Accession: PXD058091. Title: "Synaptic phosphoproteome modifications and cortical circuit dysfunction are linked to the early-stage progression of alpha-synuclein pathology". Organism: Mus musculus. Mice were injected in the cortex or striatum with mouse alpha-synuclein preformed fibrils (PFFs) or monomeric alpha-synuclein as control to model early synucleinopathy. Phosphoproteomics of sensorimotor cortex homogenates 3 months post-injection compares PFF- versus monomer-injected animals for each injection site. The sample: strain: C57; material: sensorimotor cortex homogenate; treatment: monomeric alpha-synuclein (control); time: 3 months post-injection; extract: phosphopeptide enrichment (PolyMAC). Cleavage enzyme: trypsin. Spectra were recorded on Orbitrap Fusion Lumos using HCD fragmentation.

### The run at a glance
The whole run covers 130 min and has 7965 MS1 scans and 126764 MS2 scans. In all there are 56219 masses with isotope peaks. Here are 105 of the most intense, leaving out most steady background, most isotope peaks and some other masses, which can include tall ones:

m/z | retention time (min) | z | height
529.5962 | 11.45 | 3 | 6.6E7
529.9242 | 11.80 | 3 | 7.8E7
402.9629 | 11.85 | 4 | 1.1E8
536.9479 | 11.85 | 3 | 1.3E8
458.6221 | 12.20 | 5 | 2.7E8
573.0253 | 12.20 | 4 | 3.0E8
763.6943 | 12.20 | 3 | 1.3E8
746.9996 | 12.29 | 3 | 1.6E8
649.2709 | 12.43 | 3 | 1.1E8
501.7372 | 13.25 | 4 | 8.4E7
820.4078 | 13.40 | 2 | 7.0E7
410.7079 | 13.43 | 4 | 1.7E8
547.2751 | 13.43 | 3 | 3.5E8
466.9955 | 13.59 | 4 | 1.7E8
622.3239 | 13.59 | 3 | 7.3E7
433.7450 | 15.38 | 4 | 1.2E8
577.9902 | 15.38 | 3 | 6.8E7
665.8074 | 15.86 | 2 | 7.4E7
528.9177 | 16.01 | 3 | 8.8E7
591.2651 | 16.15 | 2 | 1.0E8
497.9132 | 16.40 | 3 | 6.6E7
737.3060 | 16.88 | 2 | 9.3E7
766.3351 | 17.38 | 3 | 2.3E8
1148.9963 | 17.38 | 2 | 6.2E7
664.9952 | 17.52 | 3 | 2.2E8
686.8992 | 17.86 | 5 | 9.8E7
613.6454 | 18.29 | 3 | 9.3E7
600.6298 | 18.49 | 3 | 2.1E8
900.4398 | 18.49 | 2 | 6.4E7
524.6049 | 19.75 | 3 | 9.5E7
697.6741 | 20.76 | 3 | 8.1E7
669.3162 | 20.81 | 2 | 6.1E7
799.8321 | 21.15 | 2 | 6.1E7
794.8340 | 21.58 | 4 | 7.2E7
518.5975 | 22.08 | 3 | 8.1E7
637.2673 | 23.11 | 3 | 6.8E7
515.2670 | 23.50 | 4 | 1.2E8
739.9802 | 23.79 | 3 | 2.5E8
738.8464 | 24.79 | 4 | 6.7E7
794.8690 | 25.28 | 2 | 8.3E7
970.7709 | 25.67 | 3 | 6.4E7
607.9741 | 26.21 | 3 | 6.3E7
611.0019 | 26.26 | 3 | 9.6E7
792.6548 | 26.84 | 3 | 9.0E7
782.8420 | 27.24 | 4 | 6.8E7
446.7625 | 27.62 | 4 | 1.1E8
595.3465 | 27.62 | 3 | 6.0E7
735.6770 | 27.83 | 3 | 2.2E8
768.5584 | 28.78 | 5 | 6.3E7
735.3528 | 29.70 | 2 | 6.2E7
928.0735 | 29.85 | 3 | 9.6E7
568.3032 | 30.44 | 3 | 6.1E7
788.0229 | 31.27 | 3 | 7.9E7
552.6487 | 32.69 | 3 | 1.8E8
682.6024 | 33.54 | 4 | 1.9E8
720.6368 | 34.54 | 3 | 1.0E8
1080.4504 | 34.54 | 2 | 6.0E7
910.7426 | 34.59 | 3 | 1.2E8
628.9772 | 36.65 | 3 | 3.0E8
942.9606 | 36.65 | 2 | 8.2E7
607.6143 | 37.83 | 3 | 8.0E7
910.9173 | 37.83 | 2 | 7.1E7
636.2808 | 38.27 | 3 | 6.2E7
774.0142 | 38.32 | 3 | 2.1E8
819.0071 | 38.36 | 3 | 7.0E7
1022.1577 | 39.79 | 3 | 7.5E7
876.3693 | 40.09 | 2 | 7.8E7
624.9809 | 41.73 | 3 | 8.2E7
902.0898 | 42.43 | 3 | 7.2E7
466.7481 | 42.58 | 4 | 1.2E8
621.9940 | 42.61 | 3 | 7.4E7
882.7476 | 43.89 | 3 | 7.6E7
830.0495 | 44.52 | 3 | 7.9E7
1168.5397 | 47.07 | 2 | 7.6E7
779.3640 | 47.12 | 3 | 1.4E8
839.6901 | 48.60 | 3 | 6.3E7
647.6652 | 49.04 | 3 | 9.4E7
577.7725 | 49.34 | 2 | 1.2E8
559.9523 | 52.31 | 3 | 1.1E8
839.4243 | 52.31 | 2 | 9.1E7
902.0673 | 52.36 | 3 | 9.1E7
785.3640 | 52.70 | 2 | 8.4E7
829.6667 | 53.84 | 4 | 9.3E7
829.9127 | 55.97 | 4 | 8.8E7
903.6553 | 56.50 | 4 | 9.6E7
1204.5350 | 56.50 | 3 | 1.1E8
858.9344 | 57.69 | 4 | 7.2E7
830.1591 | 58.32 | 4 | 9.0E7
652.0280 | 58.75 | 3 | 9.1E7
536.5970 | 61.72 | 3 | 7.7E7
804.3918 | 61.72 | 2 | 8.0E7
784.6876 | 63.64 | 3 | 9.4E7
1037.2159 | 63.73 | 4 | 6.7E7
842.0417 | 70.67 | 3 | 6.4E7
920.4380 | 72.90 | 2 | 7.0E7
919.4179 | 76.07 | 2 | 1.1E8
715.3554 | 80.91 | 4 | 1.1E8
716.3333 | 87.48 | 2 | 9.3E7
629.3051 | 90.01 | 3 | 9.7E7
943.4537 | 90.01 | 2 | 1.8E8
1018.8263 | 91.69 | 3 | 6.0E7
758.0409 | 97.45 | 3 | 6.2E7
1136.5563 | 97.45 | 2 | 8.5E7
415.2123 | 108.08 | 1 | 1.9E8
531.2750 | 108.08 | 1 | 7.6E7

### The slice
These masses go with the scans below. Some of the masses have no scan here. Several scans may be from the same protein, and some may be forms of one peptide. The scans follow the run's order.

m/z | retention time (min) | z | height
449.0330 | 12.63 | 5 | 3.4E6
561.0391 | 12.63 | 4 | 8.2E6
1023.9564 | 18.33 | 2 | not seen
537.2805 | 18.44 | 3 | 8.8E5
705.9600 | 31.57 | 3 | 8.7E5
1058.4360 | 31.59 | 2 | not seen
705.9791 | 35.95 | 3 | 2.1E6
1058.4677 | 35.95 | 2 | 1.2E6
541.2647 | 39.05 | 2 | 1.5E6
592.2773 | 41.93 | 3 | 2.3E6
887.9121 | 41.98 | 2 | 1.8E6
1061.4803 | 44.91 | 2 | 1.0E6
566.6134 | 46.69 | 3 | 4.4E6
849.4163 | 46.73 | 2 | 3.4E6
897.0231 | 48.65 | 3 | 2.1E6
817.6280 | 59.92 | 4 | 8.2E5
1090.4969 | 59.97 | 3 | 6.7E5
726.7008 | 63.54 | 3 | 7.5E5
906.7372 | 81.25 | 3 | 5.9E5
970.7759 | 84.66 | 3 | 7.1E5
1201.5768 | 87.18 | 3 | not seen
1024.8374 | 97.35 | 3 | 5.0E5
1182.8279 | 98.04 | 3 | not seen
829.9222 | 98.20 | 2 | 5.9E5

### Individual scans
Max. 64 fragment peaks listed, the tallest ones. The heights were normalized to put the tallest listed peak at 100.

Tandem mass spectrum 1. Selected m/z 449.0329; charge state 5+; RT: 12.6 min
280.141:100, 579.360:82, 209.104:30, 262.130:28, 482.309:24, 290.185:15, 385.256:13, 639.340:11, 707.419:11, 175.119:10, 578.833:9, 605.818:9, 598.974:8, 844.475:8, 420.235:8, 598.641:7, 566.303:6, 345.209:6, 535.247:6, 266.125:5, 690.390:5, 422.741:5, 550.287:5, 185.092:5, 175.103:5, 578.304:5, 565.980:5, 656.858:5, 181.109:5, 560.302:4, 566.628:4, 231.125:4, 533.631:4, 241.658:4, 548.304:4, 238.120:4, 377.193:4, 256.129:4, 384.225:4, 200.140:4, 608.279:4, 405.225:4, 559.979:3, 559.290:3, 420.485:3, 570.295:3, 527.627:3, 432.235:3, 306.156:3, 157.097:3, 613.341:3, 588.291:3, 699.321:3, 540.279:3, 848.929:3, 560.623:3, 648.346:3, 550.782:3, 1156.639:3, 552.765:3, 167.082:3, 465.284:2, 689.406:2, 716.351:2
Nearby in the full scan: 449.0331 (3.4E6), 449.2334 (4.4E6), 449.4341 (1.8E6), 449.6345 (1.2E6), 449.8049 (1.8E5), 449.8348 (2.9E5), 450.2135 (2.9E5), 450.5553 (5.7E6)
Matched peaks:
y1	175.119
y3	385.256
y4	482.309
y4++	241.658
y5	579.360
y5++	290.185
y6	707.419
y7	844.475
y7++	422.741
y10++	578.833
y15++	848.929
y16+++	598.641
b2	209.104
b3	280.141
b4	377.193
y4-NH3	465.284
y6-NH3	690.390
y11-H3PO4++	613.341
y12-H3PO4++	656.858
b3-H2O	262.130
a2	181.109
internal PS-CO	157.097
internal PS-H2O	167.082
internal PS	185.092
internal AK	200.140
internal APS-H2O	238.120
internal APS	256.129
internal HQ	266.125
internal PSAK	384.225
internal PSKHQ	578.304
y16+++ M+1	598.974
Sequence: HAAPAPSAKSS[Phospho]PSKHQPPPIR (0.95)

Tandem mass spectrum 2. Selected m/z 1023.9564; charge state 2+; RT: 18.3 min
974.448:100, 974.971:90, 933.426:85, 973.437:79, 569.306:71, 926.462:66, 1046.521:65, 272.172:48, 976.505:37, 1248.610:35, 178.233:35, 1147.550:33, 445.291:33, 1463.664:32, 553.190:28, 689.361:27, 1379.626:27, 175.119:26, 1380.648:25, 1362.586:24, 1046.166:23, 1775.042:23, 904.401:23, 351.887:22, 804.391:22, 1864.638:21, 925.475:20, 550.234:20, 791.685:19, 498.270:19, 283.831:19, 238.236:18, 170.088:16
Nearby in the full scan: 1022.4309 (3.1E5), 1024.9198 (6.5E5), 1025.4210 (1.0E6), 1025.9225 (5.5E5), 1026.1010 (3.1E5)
Matched peaks:
y1	175.119
y2	272.172
y4	498.270
y5	569.306
b9	904.401
b13	1362.586
b10-H3PO4	973.437
b14-H3PO4	1379.626
prec-H3PO4++	974.448
Sequence: STQSGSERAS[Phospho]PPPDAPEPR as its M+1 isotope (0.60); S[Phospho]TQSGSERASPPPDAPEPR as its M+1 isotope (0.15); STQS[Phospho]GSERASPPPDAPEPR as its M+1 isotope (0.05); ST[Phospho]QSGSERASPPPDAPEPR as its M+1 isotope (0.05)
The fragments leave the site open.

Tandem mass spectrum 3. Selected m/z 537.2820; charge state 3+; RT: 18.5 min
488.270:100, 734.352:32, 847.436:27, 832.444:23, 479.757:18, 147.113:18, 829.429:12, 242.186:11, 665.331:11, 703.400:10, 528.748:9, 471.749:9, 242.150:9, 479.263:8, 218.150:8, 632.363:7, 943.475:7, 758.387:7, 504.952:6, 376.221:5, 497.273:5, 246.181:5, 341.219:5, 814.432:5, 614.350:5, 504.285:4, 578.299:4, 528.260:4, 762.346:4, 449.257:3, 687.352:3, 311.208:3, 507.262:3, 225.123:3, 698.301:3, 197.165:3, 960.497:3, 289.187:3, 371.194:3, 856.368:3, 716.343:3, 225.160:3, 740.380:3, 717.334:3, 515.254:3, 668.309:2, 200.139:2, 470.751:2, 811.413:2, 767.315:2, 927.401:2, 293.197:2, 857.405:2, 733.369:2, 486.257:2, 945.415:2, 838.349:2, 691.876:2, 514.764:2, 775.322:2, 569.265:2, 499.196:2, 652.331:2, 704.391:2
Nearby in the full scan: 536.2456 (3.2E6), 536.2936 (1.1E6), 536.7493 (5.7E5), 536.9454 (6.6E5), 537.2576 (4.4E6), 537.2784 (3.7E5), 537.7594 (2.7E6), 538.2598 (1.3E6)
Matched peaks: none
Sequence: unknown
A peptide near this m/z would explain some peaks: IQEAGTEVVK [z=2] - y1 147.113, b2 242.150, y2 246.181, b3 371.194, y6 632.363, y7 703.400, y8 832.444, y9 960.497

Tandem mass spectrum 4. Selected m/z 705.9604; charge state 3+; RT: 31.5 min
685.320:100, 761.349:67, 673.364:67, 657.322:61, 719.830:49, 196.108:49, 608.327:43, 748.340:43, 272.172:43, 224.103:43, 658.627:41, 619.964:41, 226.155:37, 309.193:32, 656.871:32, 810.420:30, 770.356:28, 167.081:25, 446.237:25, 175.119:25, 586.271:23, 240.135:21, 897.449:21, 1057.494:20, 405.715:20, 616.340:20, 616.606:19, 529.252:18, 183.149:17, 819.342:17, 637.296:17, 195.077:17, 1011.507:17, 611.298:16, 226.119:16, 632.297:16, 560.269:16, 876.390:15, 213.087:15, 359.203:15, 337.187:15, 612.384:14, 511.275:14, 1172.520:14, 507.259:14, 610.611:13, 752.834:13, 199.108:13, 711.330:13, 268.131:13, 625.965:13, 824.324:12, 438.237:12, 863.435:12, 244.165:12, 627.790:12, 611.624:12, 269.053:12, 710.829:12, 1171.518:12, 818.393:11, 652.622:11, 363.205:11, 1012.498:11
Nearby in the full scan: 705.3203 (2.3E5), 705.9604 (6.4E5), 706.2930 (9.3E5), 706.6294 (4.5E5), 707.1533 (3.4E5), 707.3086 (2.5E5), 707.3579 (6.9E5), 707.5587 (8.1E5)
Matched peaks:
y1	175.119
y3	359.203
y4	446.237
y6	616.340
y7	673.364
y7++	337.187
y8	810.420
y8++	405.715
y9	897.449
y10	1057.494
y10++	529.252
y11	1171.518
y11++	586.271
y13++	685.320
y15++	819.342
y17+++	616.606
b2	269.053
y12-H2O++	627.790
y14-H3PO4++	719.830
y15-H3PO4++	770.356
b3-H3PO4	268.131
y11 M+1	1172.520
Sequence: TS[Phospho]PLTS[Phospho]PTNC[Carbamidomethyl]SHGGLSPSR (0.90); T[Phospho]SPLTS[Phospho]PTNC[Carbamidomethyl]SHGGLSPSR (0.10)
The fragments leave the site open.

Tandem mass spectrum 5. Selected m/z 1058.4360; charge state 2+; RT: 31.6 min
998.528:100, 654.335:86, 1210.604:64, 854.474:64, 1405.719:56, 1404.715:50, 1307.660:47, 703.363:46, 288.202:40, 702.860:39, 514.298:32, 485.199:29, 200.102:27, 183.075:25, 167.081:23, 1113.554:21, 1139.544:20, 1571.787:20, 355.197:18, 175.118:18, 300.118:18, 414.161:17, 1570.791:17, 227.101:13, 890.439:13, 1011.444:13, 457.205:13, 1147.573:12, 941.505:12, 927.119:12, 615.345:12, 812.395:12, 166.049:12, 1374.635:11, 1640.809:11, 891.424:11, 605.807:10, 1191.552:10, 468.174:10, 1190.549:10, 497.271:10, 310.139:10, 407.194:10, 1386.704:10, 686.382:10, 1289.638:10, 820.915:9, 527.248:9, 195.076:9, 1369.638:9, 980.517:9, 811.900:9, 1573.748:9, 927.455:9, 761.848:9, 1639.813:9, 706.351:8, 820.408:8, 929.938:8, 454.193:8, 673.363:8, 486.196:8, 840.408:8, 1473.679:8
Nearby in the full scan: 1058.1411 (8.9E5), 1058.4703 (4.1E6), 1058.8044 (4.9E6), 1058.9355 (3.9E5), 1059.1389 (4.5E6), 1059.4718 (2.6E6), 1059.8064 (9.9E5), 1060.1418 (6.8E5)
Matched peaks:
y1	175.118
y7	673.363
Sequence: T[Phospho]SPLTSPTNC[Carbamidomethyl]S[Phospho]HGGLSPSR (0.15); T[Phospho]SPLT[Phospho]SPTNC[Carbamidomethyl]SHGGLSPSR (0.10); T[Phospho]S[Phospho]PLTSPTNC[Carbamidomethyl]SHGGLSPSR (0.10); T[Phospho]SPLTS[Phospho]PTNC[Carbamidomethyl]SHGGLSPSR (0.10)
The fragments leave the site open.

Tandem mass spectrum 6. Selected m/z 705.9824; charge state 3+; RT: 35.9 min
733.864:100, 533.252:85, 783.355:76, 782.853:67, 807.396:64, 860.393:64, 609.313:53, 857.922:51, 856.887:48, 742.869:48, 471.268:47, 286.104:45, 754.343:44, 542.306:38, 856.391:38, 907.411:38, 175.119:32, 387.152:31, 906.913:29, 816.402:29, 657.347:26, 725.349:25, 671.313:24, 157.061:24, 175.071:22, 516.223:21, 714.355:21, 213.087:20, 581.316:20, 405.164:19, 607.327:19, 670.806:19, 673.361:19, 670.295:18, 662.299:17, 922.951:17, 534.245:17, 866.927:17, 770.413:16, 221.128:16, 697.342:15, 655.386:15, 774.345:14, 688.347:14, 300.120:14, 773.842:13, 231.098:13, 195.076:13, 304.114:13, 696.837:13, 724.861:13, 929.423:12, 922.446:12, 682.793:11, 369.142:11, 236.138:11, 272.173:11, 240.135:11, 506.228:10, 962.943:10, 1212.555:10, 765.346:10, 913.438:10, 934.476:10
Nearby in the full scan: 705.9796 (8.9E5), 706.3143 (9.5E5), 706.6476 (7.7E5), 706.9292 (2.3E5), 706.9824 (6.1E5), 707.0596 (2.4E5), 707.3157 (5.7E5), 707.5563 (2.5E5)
Matched peaks:
y1	175.119
y4	533.252
y5	662.299
y7	860.393
y11++	670.295
y13++	754.343
y14++	782.853
y15++	856.391
y16++	906.913
b2	175.071
b3	304.114
b4	405.164
y4-NH3	516.223
y8-H3PO4	929.423
y14-H3PO4++	733.864
y14-H2O++	773.842
y14-NH3++	774.345
y15-H3PO4++	807.396
y16-H3PO4++	857.922
y17-H3PO4++	922.446
b2-H2O	157.061
b3-H2O	286.104
b4-H2O	387.152
internal ET-H2O	213.087
internal ET	231.098
y14++ M+1	783.355
y15++ M+1	856.887
y16++ M+1	907.411
y17-H3PO4++ M+1	922.951
Sequence: SSETFGPAGVRS[Phospho]PTEPTC[Carbamidomethyl]R (0.98)

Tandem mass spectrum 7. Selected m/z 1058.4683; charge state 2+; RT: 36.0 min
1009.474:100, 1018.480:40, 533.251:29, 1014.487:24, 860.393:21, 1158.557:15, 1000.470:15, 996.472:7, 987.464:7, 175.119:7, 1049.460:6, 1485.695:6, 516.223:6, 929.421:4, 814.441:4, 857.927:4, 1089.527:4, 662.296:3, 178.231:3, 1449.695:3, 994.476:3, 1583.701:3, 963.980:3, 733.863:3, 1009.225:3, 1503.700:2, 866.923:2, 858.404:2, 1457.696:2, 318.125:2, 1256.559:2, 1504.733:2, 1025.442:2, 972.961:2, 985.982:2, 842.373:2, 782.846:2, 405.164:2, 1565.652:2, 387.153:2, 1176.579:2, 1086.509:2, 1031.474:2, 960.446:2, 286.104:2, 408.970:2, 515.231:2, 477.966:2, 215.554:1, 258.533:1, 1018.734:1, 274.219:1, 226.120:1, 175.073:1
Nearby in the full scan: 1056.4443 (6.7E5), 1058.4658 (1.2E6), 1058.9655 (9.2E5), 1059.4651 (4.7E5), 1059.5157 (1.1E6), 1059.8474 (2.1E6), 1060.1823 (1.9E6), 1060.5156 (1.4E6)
Same neutral mass as scan 6, at another charge and at about the same time. The peaks in common include that scan's b2, b4, y1, y4, y5, y7 and y14++.
Matched peaks:
y1	175.119
y4	533.251
y5	662.296
y7	860.393
y14++	782.846
b2	175.073
b4	405.164
b11	1089.527
b15	1583.701
y2-NH3	318.125
y4-H2O	515.231
y4-NH3	516.223
y7-H2O	842.373
y8-H3PO4	929.421
y14-H3PO4++	733.863
y16-H3PO4++	857.927
b3-H2O	286.104
b4-H2O	387.153
b12-H3PO4	1158.557
b15-H3PO4	1485.695
b15-H2O	1565.652
prec-H3PO4++	1009.474
prec-H2O++	1049.460
internal GPA	226.120
Sequence: SSETFGPAGVRS[Phospho]PTEPTC[Carbamidomethyl]R (0.98)

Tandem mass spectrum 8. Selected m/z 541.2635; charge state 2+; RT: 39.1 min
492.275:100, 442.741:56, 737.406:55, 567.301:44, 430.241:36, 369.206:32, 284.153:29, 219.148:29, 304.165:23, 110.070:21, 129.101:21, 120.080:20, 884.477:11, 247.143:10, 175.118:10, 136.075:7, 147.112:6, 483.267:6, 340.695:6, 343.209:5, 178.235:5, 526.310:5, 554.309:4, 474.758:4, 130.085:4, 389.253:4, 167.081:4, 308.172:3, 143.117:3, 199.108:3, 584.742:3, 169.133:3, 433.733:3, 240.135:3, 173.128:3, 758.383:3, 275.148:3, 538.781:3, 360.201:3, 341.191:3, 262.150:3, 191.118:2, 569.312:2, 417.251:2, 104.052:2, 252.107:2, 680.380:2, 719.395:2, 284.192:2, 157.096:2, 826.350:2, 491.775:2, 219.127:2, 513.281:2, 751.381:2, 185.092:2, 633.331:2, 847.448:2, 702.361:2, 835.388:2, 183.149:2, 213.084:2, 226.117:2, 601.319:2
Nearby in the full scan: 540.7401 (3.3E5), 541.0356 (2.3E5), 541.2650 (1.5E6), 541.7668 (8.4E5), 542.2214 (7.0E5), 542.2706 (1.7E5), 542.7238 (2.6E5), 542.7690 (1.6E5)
Matched peaks:
y1	175.118
y2	262.150
y7	835.388
b2	247.143
b3	304.165
b4	417.251
b5	554.309
y3-H2O	343.209
y4-H3PO4	430.241
y5-H3PO4	567.301
y5-H3PO4++	284.153
y6-H3PO4	680.380
y6-H3PO4++	340.695
y7-H3PO4	737.406
y7-H3PO4++	369.206
y8-H3PO4	884.477
y8-H3PO4++	442.741
a2	219.148
a4	389.253
a5	526.310
prec-H3PO4++	492.275
internal GLH	308.172
immonium H	110.070
immonium F	120.080
Sequence: VFGLHS[Phospho]VSR (0.85); VFGLHSVS[Phospho]R (0.15)
The fragments leave the site open.

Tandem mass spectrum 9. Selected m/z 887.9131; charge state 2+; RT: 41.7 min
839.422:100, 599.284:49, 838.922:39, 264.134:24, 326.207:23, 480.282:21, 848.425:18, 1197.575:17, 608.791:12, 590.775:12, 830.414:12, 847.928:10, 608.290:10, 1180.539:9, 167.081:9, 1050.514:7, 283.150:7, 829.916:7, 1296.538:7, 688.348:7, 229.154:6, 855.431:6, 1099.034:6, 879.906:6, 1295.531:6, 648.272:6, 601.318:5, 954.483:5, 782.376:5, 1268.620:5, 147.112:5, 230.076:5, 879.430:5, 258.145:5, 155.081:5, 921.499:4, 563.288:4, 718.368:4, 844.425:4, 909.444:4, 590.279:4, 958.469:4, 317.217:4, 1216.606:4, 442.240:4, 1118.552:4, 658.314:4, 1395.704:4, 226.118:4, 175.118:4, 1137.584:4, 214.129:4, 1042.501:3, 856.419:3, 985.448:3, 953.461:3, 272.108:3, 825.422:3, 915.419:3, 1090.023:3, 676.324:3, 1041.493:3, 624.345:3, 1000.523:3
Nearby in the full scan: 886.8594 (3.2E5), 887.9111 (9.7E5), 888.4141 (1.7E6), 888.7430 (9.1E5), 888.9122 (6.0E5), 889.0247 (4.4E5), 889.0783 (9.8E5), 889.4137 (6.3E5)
Matched peaks:
y2	229.154
y3	326.207
y5	480.282
y9	921.499
y11	1137.584
b2	214.129
b11	1295.531
b11++	648.272
b3-H3PO4	283.150
b11-H3PO4++	599.284
b13-H3PO4++	676.324
prec-H3PO4++	838.922
internal LRGD	442.240
b11 M+1	1296.538
Sequence: RGS[Phospho]QESELRGDPGPPL (0.85)

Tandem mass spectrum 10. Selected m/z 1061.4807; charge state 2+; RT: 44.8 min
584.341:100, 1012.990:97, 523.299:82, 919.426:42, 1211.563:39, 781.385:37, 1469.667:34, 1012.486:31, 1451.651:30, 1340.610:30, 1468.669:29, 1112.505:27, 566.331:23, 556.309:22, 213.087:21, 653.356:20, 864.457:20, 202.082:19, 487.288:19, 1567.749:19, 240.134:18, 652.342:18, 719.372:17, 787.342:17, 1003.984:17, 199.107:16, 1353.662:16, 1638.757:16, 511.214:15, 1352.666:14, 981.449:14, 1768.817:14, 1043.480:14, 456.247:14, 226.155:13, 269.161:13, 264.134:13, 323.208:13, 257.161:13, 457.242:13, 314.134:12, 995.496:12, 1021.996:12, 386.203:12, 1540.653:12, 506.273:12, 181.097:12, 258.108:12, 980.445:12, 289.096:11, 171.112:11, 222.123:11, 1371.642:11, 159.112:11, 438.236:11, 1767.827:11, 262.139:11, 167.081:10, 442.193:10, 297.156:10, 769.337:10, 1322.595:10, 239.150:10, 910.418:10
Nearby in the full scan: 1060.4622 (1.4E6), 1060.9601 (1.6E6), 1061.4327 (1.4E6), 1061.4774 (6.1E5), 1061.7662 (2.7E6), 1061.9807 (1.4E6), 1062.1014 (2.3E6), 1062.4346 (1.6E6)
Matched peaks:
y5	523.299
y6	652.342
y7	781.385
y9	1043.480
b2	257.161
b3	386.203
b4	457.242
b5	556.309
y5-NH3	506.273
y10-H3PO4	1112.505
y11-H3PO4	1211.563
y12-H3PO4	1340.610
y13-H3PO4	1468.669
y14-H3PO4	1567.749
y16-H3PO4	1767.827
b2-H2O	239.150
b2-NH3	240.134
prec-H3PO4++	1012.486
internal VQEV	456.247
y13-H3PO4 M+1	1469.667
y16-H3PO4 M+1	1768.817
Sequence: KQEAVQEVS[Phospho]FDEEPGPPR (0.99)

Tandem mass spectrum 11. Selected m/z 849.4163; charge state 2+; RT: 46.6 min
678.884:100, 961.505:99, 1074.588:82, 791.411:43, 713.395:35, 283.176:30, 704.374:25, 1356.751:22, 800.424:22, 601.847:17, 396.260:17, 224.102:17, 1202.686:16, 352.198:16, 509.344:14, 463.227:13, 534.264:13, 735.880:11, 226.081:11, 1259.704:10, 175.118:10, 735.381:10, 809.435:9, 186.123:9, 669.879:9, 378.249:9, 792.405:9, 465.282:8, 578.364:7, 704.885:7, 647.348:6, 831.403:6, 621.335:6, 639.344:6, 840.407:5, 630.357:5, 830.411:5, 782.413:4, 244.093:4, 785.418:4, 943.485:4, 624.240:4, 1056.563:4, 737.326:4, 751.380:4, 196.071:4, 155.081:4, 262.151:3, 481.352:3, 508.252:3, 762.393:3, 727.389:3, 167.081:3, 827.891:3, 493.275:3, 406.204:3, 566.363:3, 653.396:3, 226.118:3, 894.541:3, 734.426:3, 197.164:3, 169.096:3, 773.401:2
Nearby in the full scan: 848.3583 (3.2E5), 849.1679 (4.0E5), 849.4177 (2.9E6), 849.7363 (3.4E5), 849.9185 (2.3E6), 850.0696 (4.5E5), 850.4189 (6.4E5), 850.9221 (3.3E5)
Matched peaks:
y1	175.118
y2	262.151
y4	406.204
y5	463.227
y6	534.264
y7	647.348
y8	704.374
y11	961.505
y12	1074.588
y13	1202.686
y13++	601.847
y14	1259.704
y14++	630.357
y15	1356.751
y15++	678.884
b6	624.240
b7	737.326
y10-H2O	830.411
y10-NH3	831.403
y15-H2O++	669.879
y16-H3PO4++	713.395
b3-H3PO4	244.093
b7-H3PO4	639.344
prec-H3PO4++	800.424
prec-H2O++	840.407
internal PG	155.081
internal GK	186.123
internal PGK	283.176
internal PGKL	396.260
internal PGKLL	509.344
internal PGKLLG	566.363
Sequence: SSS[Phospho]PGKLLGSGLAGGSSR (0.98)

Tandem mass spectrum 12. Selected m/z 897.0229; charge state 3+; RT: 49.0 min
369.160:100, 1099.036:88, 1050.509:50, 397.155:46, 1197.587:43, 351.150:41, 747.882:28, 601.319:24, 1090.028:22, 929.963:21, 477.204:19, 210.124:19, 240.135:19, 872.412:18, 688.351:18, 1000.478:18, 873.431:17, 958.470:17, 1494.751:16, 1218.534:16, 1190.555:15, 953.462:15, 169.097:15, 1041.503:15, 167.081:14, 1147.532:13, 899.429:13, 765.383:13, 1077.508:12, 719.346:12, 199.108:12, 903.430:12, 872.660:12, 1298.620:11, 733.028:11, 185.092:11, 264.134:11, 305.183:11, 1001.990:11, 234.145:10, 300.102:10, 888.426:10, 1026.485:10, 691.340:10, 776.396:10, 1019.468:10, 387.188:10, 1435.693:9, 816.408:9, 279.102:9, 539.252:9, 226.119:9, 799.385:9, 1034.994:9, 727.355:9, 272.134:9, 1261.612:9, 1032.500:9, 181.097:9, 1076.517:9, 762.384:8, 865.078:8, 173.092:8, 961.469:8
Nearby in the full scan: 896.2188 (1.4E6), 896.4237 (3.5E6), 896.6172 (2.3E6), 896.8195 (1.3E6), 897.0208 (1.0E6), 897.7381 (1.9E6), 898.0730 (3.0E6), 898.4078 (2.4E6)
Matched peaks: none
Sequence: no reliable match

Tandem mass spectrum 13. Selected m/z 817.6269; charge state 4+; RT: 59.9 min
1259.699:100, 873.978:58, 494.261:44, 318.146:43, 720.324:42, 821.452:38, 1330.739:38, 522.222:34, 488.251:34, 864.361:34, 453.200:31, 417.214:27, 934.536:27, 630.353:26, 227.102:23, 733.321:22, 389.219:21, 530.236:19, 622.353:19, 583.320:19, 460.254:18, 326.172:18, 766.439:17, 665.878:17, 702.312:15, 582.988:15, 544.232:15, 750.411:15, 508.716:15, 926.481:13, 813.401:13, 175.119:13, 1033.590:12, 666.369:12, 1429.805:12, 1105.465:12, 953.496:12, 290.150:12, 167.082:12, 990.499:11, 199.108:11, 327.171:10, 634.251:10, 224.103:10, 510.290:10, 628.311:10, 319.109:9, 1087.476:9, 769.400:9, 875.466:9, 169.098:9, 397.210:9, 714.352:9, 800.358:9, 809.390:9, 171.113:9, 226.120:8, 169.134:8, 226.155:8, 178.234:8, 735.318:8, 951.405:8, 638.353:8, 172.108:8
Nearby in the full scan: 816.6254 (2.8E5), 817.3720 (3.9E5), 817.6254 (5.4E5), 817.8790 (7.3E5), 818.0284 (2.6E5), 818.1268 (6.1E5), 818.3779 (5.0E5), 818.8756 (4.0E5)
Matched peaks:
y3	397.210
y3++	199.108
y4	494.261
y5	622.353
y6	750.411
y7	821.452
y8	934.536
y11	1259.699
y11++	630.353
y12	1330.739
y12++	665.878
y13	1429.805
y16++	873.978
y16+++	582.988
b6	634.251
b7	733.321
b8	864.361
b8-CH4SO	800.358
b11-H2O	1105.465
internal AP	169.098
internal VA	171.113
internal KP	226.155
internal PE	227.102
internal PGY	318.146
internal PEV	326.172
internal KPY	389.219
internal PGYV	417.214
internal PGYVA	488.251
internal PEVLA	510.290
internal PEVLAQ	638.353
y16+++ M+1	583.320
Sequence: M[Oxidation]EGKGDVMSTAC[Carbamidomethyl]GT[Phospho]PGYVAPEVLAQKPYSK (0.55); M[Oxidation]EGKGDVMST[Phospho]AC[Carbamidomethyl]GTPGYVAPEVLAQKPYSK (0.25); M[Oxidation]EGKGDVMS[Phospho]TAC[Carbamidomethyl]GTPGYVAPEVLAQKPYSK (0.20)
The fragments leave the site open.

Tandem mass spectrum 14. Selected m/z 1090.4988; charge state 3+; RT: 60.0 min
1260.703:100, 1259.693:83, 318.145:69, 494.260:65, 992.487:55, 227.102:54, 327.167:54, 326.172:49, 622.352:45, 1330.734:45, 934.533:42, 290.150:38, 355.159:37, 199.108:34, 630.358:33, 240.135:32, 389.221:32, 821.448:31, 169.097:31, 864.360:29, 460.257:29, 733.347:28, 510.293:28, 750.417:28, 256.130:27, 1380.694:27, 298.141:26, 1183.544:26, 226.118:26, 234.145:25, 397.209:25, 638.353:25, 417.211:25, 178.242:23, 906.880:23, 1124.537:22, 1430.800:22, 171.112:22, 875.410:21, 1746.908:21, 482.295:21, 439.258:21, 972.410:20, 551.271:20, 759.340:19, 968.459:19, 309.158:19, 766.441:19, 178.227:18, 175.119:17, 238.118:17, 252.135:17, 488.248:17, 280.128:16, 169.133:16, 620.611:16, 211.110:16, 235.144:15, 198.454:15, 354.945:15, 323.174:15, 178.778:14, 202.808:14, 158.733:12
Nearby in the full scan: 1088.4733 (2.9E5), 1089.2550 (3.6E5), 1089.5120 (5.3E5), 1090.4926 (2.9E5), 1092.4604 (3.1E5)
Matched peaks:
y2	234.145
y3	397.209
y3++	199.108
y4	494.260
y5	622.352
y6	750.417
y7	821.448
y8	934.533
y11	1259.693
y11++	630.358
y12	1330.734
y16	1746.908
b8	864.360
internal GTP-H2O	238.118
internal GTP	256.130
internal APE-H2O	280.128
internal APE	298.141
internal PGY	318.145
internal PEV	326.172
internal PGYV	417.211
internal PEVL	439.258
internal PGYVA	488.248
internal PEVLA	510.293
internal PEVLAQ	638.353
y11 M+1	1260.703
Sequence: MEGKGDVM[Oxidation]S[Phospho]TAC[Carbamidomethyl]GTPGYVAPEVLAQKPYSK as its M+2 isotope (0.35); M[Oxidation]EGKGDVMSTAC[Carbamidomethyl]GT[Phospho]PGYVAPEVLAQKPYSK as its M+2 isotope (0.30); M[Oxidation]EGKGDVMS[Phospho]TAC[Carbamidomethyl]GTPGYVAPEVLAQKPYSK as its M+2 isotope (0.15); M[Oxidation]EGKGDVMST[Phospho]AC[Carbamidomethyl]GTPGYVAPEVLAQKPYSK as its M+2 isotope (0.10)
The fragments leave the site open.

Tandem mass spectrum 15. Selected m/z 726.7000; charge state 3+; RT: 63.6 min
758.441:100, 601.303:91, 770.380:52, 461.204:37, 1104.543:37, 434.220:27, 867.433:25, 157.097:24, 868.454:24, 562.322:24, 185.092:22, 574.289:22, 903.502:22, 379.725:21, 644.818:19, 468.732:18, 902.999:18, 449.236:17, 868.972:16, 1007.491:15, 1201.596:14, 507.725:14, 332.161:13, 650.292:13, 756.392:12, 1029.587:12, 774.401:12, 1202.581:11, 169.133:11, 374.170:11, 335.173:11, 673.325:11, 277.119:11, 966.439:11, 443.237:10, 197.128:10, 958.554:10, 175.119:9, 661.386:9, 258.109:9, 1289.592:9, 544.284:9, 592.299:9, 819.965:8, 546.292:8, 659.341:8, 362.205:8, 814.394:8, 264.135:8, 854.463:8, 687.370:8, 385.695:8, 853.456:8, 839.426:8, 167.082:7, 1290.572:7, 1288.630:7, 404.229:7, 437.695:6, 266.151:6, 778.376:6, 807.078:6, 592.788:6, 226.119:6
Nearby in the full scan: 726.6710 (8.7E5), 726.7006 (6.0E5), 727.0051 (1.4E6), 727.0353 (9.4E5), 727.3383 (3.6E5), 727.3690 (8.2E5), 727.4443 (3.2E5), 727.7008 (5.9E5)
Matched peaks:
y4	362.205
y5	449.236
y6	562.322
y7	661.386
y8	758.441
y8++	379.725
y10	958.554
y11	1029.587
y16++	819.965
y17-H3PO4++	854.463
y18-H3PO4++	902.999
b3-H2O	258.109
b20-H2O++	1007.491
y18-H3PO4++ M+1	903.502
Sequence: SSTPS[Phospho]PERQVASIPVLSGGTK (0.95)

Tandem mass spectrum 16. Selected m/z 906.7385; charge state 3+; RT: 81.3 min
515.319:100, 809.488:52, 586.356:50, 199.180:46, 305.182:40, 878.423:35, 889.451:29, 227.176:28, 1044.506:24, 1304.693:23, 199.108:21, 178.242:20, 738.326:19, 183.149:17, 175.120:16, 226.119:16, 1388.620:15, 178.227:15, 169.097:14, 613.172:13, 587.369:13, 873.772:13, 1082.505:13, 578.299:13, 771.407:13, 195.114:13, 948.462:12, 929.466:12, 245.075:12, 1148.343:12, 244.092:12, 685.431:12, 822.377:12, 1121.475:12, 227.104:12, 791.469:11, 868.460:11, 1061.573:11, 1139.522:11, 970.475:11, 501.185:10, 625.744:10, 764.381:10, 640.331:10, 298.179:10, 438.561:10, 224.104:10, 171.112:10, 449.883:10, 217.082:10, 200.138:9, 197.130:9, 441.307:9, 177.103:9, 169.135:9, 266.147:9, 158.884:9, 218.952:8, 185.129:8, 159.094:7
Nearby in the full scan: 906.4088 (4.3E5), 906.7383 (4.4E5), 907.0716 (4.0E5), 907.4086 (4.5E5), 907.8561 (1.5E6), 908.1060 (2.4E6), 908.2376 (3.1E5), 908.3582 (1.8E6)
Matched peaks:
y3	305.182
y5	515.319
y6	586.356
b2	227.176
b4	441.307
y2-H2O	200.138
a2	199.180
internal PLS	298.179
Sequence: LILTDN[Deamidated]GS[Phospho]APTFC[Carbamidomethyl]SDDEDVAPLSAK as its M+1 isotope (0.65); LILTDNGSAPTFC[Carbamidomethyl]S[Phospho]DDEDVAPLSAK as its M+2 isotope (0.15)

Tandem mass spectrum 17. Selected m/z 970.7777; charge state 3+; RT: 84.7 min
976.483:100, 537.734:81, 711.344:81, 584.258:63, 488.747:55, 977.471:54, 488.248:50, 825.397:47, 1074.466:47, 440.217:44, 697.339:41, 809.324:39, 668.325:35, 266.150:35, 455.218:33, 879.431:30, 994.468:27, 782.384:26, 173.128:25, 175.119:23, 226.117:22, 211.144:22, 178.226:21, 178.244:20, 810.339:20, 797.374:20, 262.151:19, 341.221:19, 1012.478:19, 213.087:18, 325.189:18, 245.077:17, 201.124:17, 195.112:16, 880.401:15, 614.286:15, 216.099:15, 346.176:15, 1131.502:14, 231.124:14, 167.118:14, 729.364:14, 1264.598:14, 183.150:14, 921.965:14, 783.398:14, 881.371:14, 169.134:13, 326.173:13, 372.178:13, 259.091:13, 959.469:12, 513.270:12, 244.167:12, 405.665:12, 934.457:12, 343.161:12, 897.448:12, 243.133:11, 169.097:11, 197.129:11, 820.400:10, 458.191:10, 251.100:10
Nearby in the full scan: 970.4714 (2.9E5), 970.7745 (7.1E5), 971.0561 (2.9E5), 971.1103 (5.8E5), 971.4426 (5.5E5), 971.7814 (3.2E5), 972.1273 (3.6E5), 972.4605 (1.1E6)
Matched peaks:
y1	175.119
y2	262.151
y4	488.248
y7	809.324
y10	1074.466
y10++	537.734
y16++	881.371
b2	213.087
b3	326.173
b4	455.218
b5	584.258
b6	697.339
b7	825.397
b11	1264.598
y6-H3PO4	614.286
y7-H3PO4	711.344
y8-H3PO4	782.384
y9-H3PO4	879.431
y9-H3PO4++	440.217
y10-H3PO4	976.483
y10-H3PO4++	488.747
y19-H3PO4++	994.468
internal PP-CO	167.118
internal PA	169.097
internal PL-CO	183.150
internal PP	195.112
internal PL	211.144
internal SQ	216.099
internal QP	226.117
internal LE	243.133
internal DE	245.077
internal EE	259.091
internal PPA	266.150
internal PLN	325.189
internal LND	343.161
internal LEE	372.178
internal NDLD	458.191
internal PLNDLD	668.325
Sequence: DPLEEIQPLNDLDESQPPAPGS[Phospho]PESR (0.99)

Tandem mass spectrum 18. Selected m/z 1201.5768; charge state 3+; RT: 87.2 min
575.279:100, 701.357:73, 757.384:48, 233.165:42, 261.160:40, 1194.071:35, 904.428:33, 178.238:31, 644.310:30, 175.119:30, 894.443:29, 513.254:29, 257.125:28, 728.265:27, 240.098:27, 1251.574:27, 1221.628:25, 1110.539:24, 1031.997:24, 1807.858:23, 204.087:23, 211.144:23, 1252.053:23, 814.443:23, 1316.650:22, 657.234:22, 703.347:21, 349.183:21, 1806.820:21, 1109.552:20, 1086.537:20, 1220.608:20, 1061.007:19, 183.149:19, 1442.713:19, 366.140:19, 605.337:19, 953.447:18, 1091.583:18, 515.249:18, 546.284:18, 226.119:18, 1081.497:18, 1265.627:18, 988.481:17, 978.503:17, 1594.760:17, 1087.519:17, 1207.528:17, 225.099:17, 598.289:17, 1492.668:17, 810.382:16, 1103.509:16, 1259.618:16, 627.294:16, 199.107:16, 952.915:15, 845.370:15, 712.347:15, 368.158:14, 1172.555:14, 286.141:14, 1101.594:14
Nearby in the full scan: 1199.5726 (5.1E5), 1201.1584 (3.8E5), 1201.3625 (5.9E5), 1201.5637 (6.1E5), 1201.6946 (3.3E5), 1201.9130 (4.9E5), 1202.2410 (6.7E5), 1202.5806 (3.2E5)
Matched peaks:
y1	175.119
y3	349.183
y5	575.279
y10	1207.528
y13	1492.668
y17++	952.915
y24++	1251.574
b2	261.160
b5	546.284
b10	1101.594
y6-H3PO4	644.310
y8-H3PO4	894.443
y10-H3PO4	1109.552
y12-H3PO4	1265.627
y15-H3PO4	1594.760
y22-H3PO4++	1103.509
b7-H2O	757.384
a2	233.165
internal LGD	286.141
Sequence: LFLGDQTVNLPTSGPGTPDSIEGVSQHLS[Phospho]PESSR (0.90)

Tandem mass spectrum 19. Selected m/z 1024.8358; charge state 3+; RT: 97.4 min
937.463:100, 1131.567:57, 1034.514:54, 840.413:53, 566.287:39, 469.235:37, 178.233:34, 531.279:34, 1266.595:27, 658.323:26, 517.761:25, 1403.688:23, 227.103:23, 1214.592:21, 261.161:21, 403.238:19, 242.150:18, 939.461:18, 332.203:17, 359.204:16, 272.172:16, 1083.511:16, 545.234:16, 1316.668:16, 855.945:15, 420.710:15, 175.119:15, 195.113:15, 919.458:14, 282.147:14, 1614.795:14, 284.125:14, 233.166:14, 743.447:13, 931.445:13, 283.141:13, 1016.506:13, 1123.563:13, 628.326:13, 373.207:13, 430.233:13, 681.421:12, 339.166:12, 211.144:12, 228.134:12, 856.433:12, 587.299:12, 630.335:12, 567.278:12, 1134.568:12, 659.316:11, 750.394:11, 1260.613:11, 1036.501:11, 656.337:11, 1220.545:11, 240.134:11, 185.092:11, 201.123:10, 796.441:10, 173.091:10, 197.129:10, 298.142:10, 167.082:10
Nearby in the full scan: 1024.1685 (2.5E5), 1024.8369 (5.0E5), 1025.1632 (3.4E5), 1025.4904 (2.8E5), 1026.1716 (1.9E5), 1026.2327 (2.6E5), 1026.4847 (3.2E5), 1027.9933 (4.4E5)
Matched peaks:
y3	373.207
y4	430.233
y5	531.279
y8	840.413
y8++	420.710
y9	937.463
y9++	469.235
y10	1034.514
y10++	517.761
y11	1131.567
y11++	566.287
b2	261.161
b3	332.203
b4	403.238
b7	743.447
y9-H2O	919.458
y10-H2O	1016.506
y12-H3PO4	1214.592
a2	233.166
internal PP	195.113
internal LP	211.144
internal PE	227.103
internal VQ	228.134
internal QL	242.150
internal PEG	284.125
internal PEGFN	545.234
internal PEGFNL	658.323
Sequence: FLAAVQLPEGFNLLC[Carbamidomethyl]ST[Phospho]PPPPPDTGPEK (0.45); FLAAVQLPEGFNLLC[Carbamidomethyl]S[Phospho]TPPPPPDTGPEK (0.40)
The fragments leave the site open.

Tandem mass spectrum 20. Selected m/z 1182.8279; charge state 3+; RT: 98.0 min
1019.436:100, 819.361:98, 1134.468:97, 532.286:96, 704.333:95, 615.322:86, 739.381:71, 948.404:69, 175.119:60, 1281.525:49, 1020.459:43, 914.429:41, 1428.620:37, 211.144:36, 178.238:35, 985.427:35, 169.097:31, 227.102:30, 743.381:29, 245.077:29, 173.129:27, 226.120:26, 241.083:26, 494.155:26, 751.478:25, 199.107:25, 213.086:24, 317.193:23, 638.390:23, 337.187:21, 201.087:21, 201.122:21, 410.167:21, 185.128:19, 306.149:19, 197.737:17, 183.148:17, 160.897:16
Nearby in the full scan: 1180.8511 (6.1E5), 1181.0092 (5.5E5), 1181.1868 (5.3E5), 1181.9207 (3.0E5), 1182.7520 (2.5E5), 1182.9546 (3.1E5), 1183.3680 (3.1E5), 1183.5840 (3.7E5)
Matched peaks:
y1	175.119
y3	317.193
y5	532.286
y7	704.333
y8	819.361
y9	948.404
y10	1019.436
y11	1134.468
y12	1281.525
y13	1428.620
b2	185.128
b7-H3PO4	638.390
b8-H3PO4	751.478
internal AE	201.087
internal DE	245.077
Sequence: ALLGTS[Phospho]LLLDGVES[Phospho]ESDEEFFDAEDGDSQAAR (0.30); ALLGTS[Phospho]LLLDGVESES[Phospho]DEEFFDAEDGDSQAAR (0.25); ALLGT[Phospho]SLLLDGVES[Phospho]ESDEEFFDAEDGDSQAAR (0.15); ALLGT[Phospho]SLLLDGVESES[Phospho]DEEFFDAEDGDSQAAR (0.15)
The fragments leave the site open.

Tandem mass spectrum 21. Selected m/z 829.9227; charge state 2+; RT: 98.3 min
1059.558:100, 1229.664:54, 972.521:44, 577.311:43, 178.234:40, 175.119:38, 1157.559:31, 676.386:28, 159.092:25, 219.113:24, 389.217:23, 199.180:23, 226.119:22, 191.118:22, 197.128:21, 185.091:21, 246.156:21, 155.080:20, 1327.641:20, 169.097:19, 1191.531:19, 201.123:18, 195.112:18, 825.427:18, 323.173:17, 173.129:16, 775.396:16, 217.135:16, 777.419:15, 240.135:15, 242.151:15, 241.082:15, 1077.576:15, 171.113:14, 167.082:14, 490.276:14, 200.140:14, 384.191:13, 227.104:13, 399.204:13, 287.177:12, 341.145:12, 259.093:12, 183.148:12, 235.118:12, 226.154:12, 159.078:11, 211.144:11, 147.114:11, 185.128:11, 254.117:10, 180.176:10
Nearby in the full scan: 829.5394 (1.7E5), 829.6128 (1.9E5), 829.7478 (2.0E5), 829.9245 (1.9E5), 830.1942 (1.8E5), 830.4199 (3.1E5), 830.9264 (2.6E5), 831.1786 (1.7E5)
Matched peaks:
y1	175.119
y2	246.156
y4	490.276
y5	577.311
y6	676.386
y13	1327.641
b2	219.113
b4	389.217
y10-H3PO4	972.521
y11-H3PO4	1059.558
y13-H3PO4	1229.664
a2	191.118
internal LG	171.113
internal LS-CO	173.129
internal AL	185.128
internal LS	201.123
internal ALG	242.151
Sequence: FALGLSGGS[Phospho]LVSMLAR (0.95)

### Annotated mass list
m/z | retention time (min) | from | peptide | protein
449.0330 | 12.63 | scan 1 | HAAPAPSAKSS[Phospho]PSKHQPPPIR | Crmp1
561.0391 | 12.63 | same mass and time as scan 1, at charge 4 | HAAPAPSAKSS[Phospho]PSKHQPPPIR | Crmp1
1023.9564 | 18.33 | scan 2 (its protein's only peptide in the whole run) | STQSGSERAS[Phospho]PPPDAPEPR as its M+1 isotope (site uncertain) | Mapk4 (rests on one peptide)
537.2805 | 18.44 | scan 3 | unknown | -
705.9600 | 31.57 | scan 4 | TS[Phospho]PLTS[Phospho]PTNC[Carbamidomethyl]SHGGLSPSR (site uncertain) | Clasp1
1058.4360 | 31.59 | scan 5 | T[Phospho]SPLTSPTNC[Carbamidomethyl]S[Phospho]HGGLSPSR (only a guess) | Clasp1, if the peptide is right
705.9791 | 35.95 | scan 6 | SSETFGPAGVRS[Phospho]PTEPTC[Carbamidomethyl]R | Bltp1
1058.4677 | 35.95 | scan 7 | SSETFGPAGVRS[Phospho]PTEPTC[Carbamidomethyl]R | Bltp1
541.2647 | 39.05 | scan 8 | VFGLHS[Phospho]VSR (site uncertain) | Crmp1
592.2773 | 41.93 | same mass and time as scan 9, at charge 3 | RGS[Phospho]QESELRGDPGPPL | Camk1d
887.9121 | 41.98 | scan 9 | RGS[Phospho]QESELRGDPGPPL | Camk1d
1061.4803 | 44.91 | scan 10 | KQEAVQEVS[Phospho]FDEEPGPPR | Mast3
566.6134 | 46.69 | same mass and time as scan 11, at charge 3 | SSS[Phospho]PGKLLGSGLAGGSSR | Clasp1
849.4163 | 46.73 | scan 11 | SSS[Phospho]PGKLLGSGLAGGSSR | Clasp1
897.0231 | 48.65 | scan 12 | unknown | -
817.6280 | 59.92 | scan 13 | M[Oxidation]EGKGDVMSTAC[Carbamidomethyl]GT[Phospho]PGYVAPEVLAQKPYSK (site uncertain) | Camk1d
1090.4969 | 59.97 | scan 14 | MEGKGDVM[Oxidation]S[Phospho]TAC[Carbamidomethyl]GTPGYVAPEVLAQKPYSK as its M+2 isotope (site uncertain) | Camk1d
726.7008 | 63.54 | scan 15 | SSTPS[Phospho]PERQVASIPVLSGGTK | Vps13c
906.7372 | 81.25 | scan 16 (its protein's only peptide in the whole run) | LILTDN[Deamidated]GS[Phospho]APTFC[Carbamidomethyl]SDDEDVAPLSAK as its M+1 isotope (modification uncertain) | Fam193a (rests on one peptide)
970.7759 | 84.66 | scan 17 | DPLEEIQPLNDLDESQPPAPGS[Phospho]PESR | Mast3
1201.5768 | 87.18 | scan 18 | LFLGDQTVNLPTSGPGTPDSIEGVSQHLS[Phospho]PESSR | Bltp1
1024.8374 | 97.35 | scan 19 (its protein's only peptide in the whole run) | FLAAVQLPEGFNLLC[Carbamidomethyl]ST[Phospho]PPPPPDTGPEK (site uncertain) | Arhgef17 (rests on one peptide)
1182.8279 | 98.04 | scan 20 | ALLGTS[Phospho]LLLDGVES[Phospho]ESDEEFFDAEDGDSQAAR (site uncertain) | Vps13c
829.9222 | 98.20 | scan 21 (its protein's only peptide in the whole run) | FALGLSGGS[Phospho]LVSMLAR | Pgls (rests on one peptide)

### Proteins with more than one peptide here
- Scans 1 and 8: 2 peptides of Dihydropyrimidinase-related protein 1 (Crmp1, P97427). These scans cover residues 488-496 and 512-532 of its 572 residues.
- Scans 4 and 11: 2 peptides of CLIP-associating protein 1 (Clasp1, Q80TV8). These scans cover residues 686-703 and 1105-1123 of its 1535 residues. Scan 5 may belong here too.
- Scans 6, 7 and 18: 2 peptides of Bridge-like lipid transfer protein family member 1 (Bltp1, A2AAE1). These scans cover residues 2726-2744 and 4280-4313 of its 5005 residues.
- Scans 9, 13 and 14: 2 peptides of calcium/calmodulin-dependent protein kinase (Camk1d, Q3UH04). These scans cover residues 171-200 and 347-362 of its 362 residues.
- Scans 10 and 17: 2 peptides of Microtubule-associated serine/threonine-protein kinase 3 (Mast3, Q3U214). These scans cover residues 349-374 and 1281-1298 of its 1321 residues.
- Scans 15 and 20: 2 peptides of Intermembrane lipid transfer protein VPS13C (Vps13c, Q8BX70). These scans cover residues 837-889 of its 3748 residues.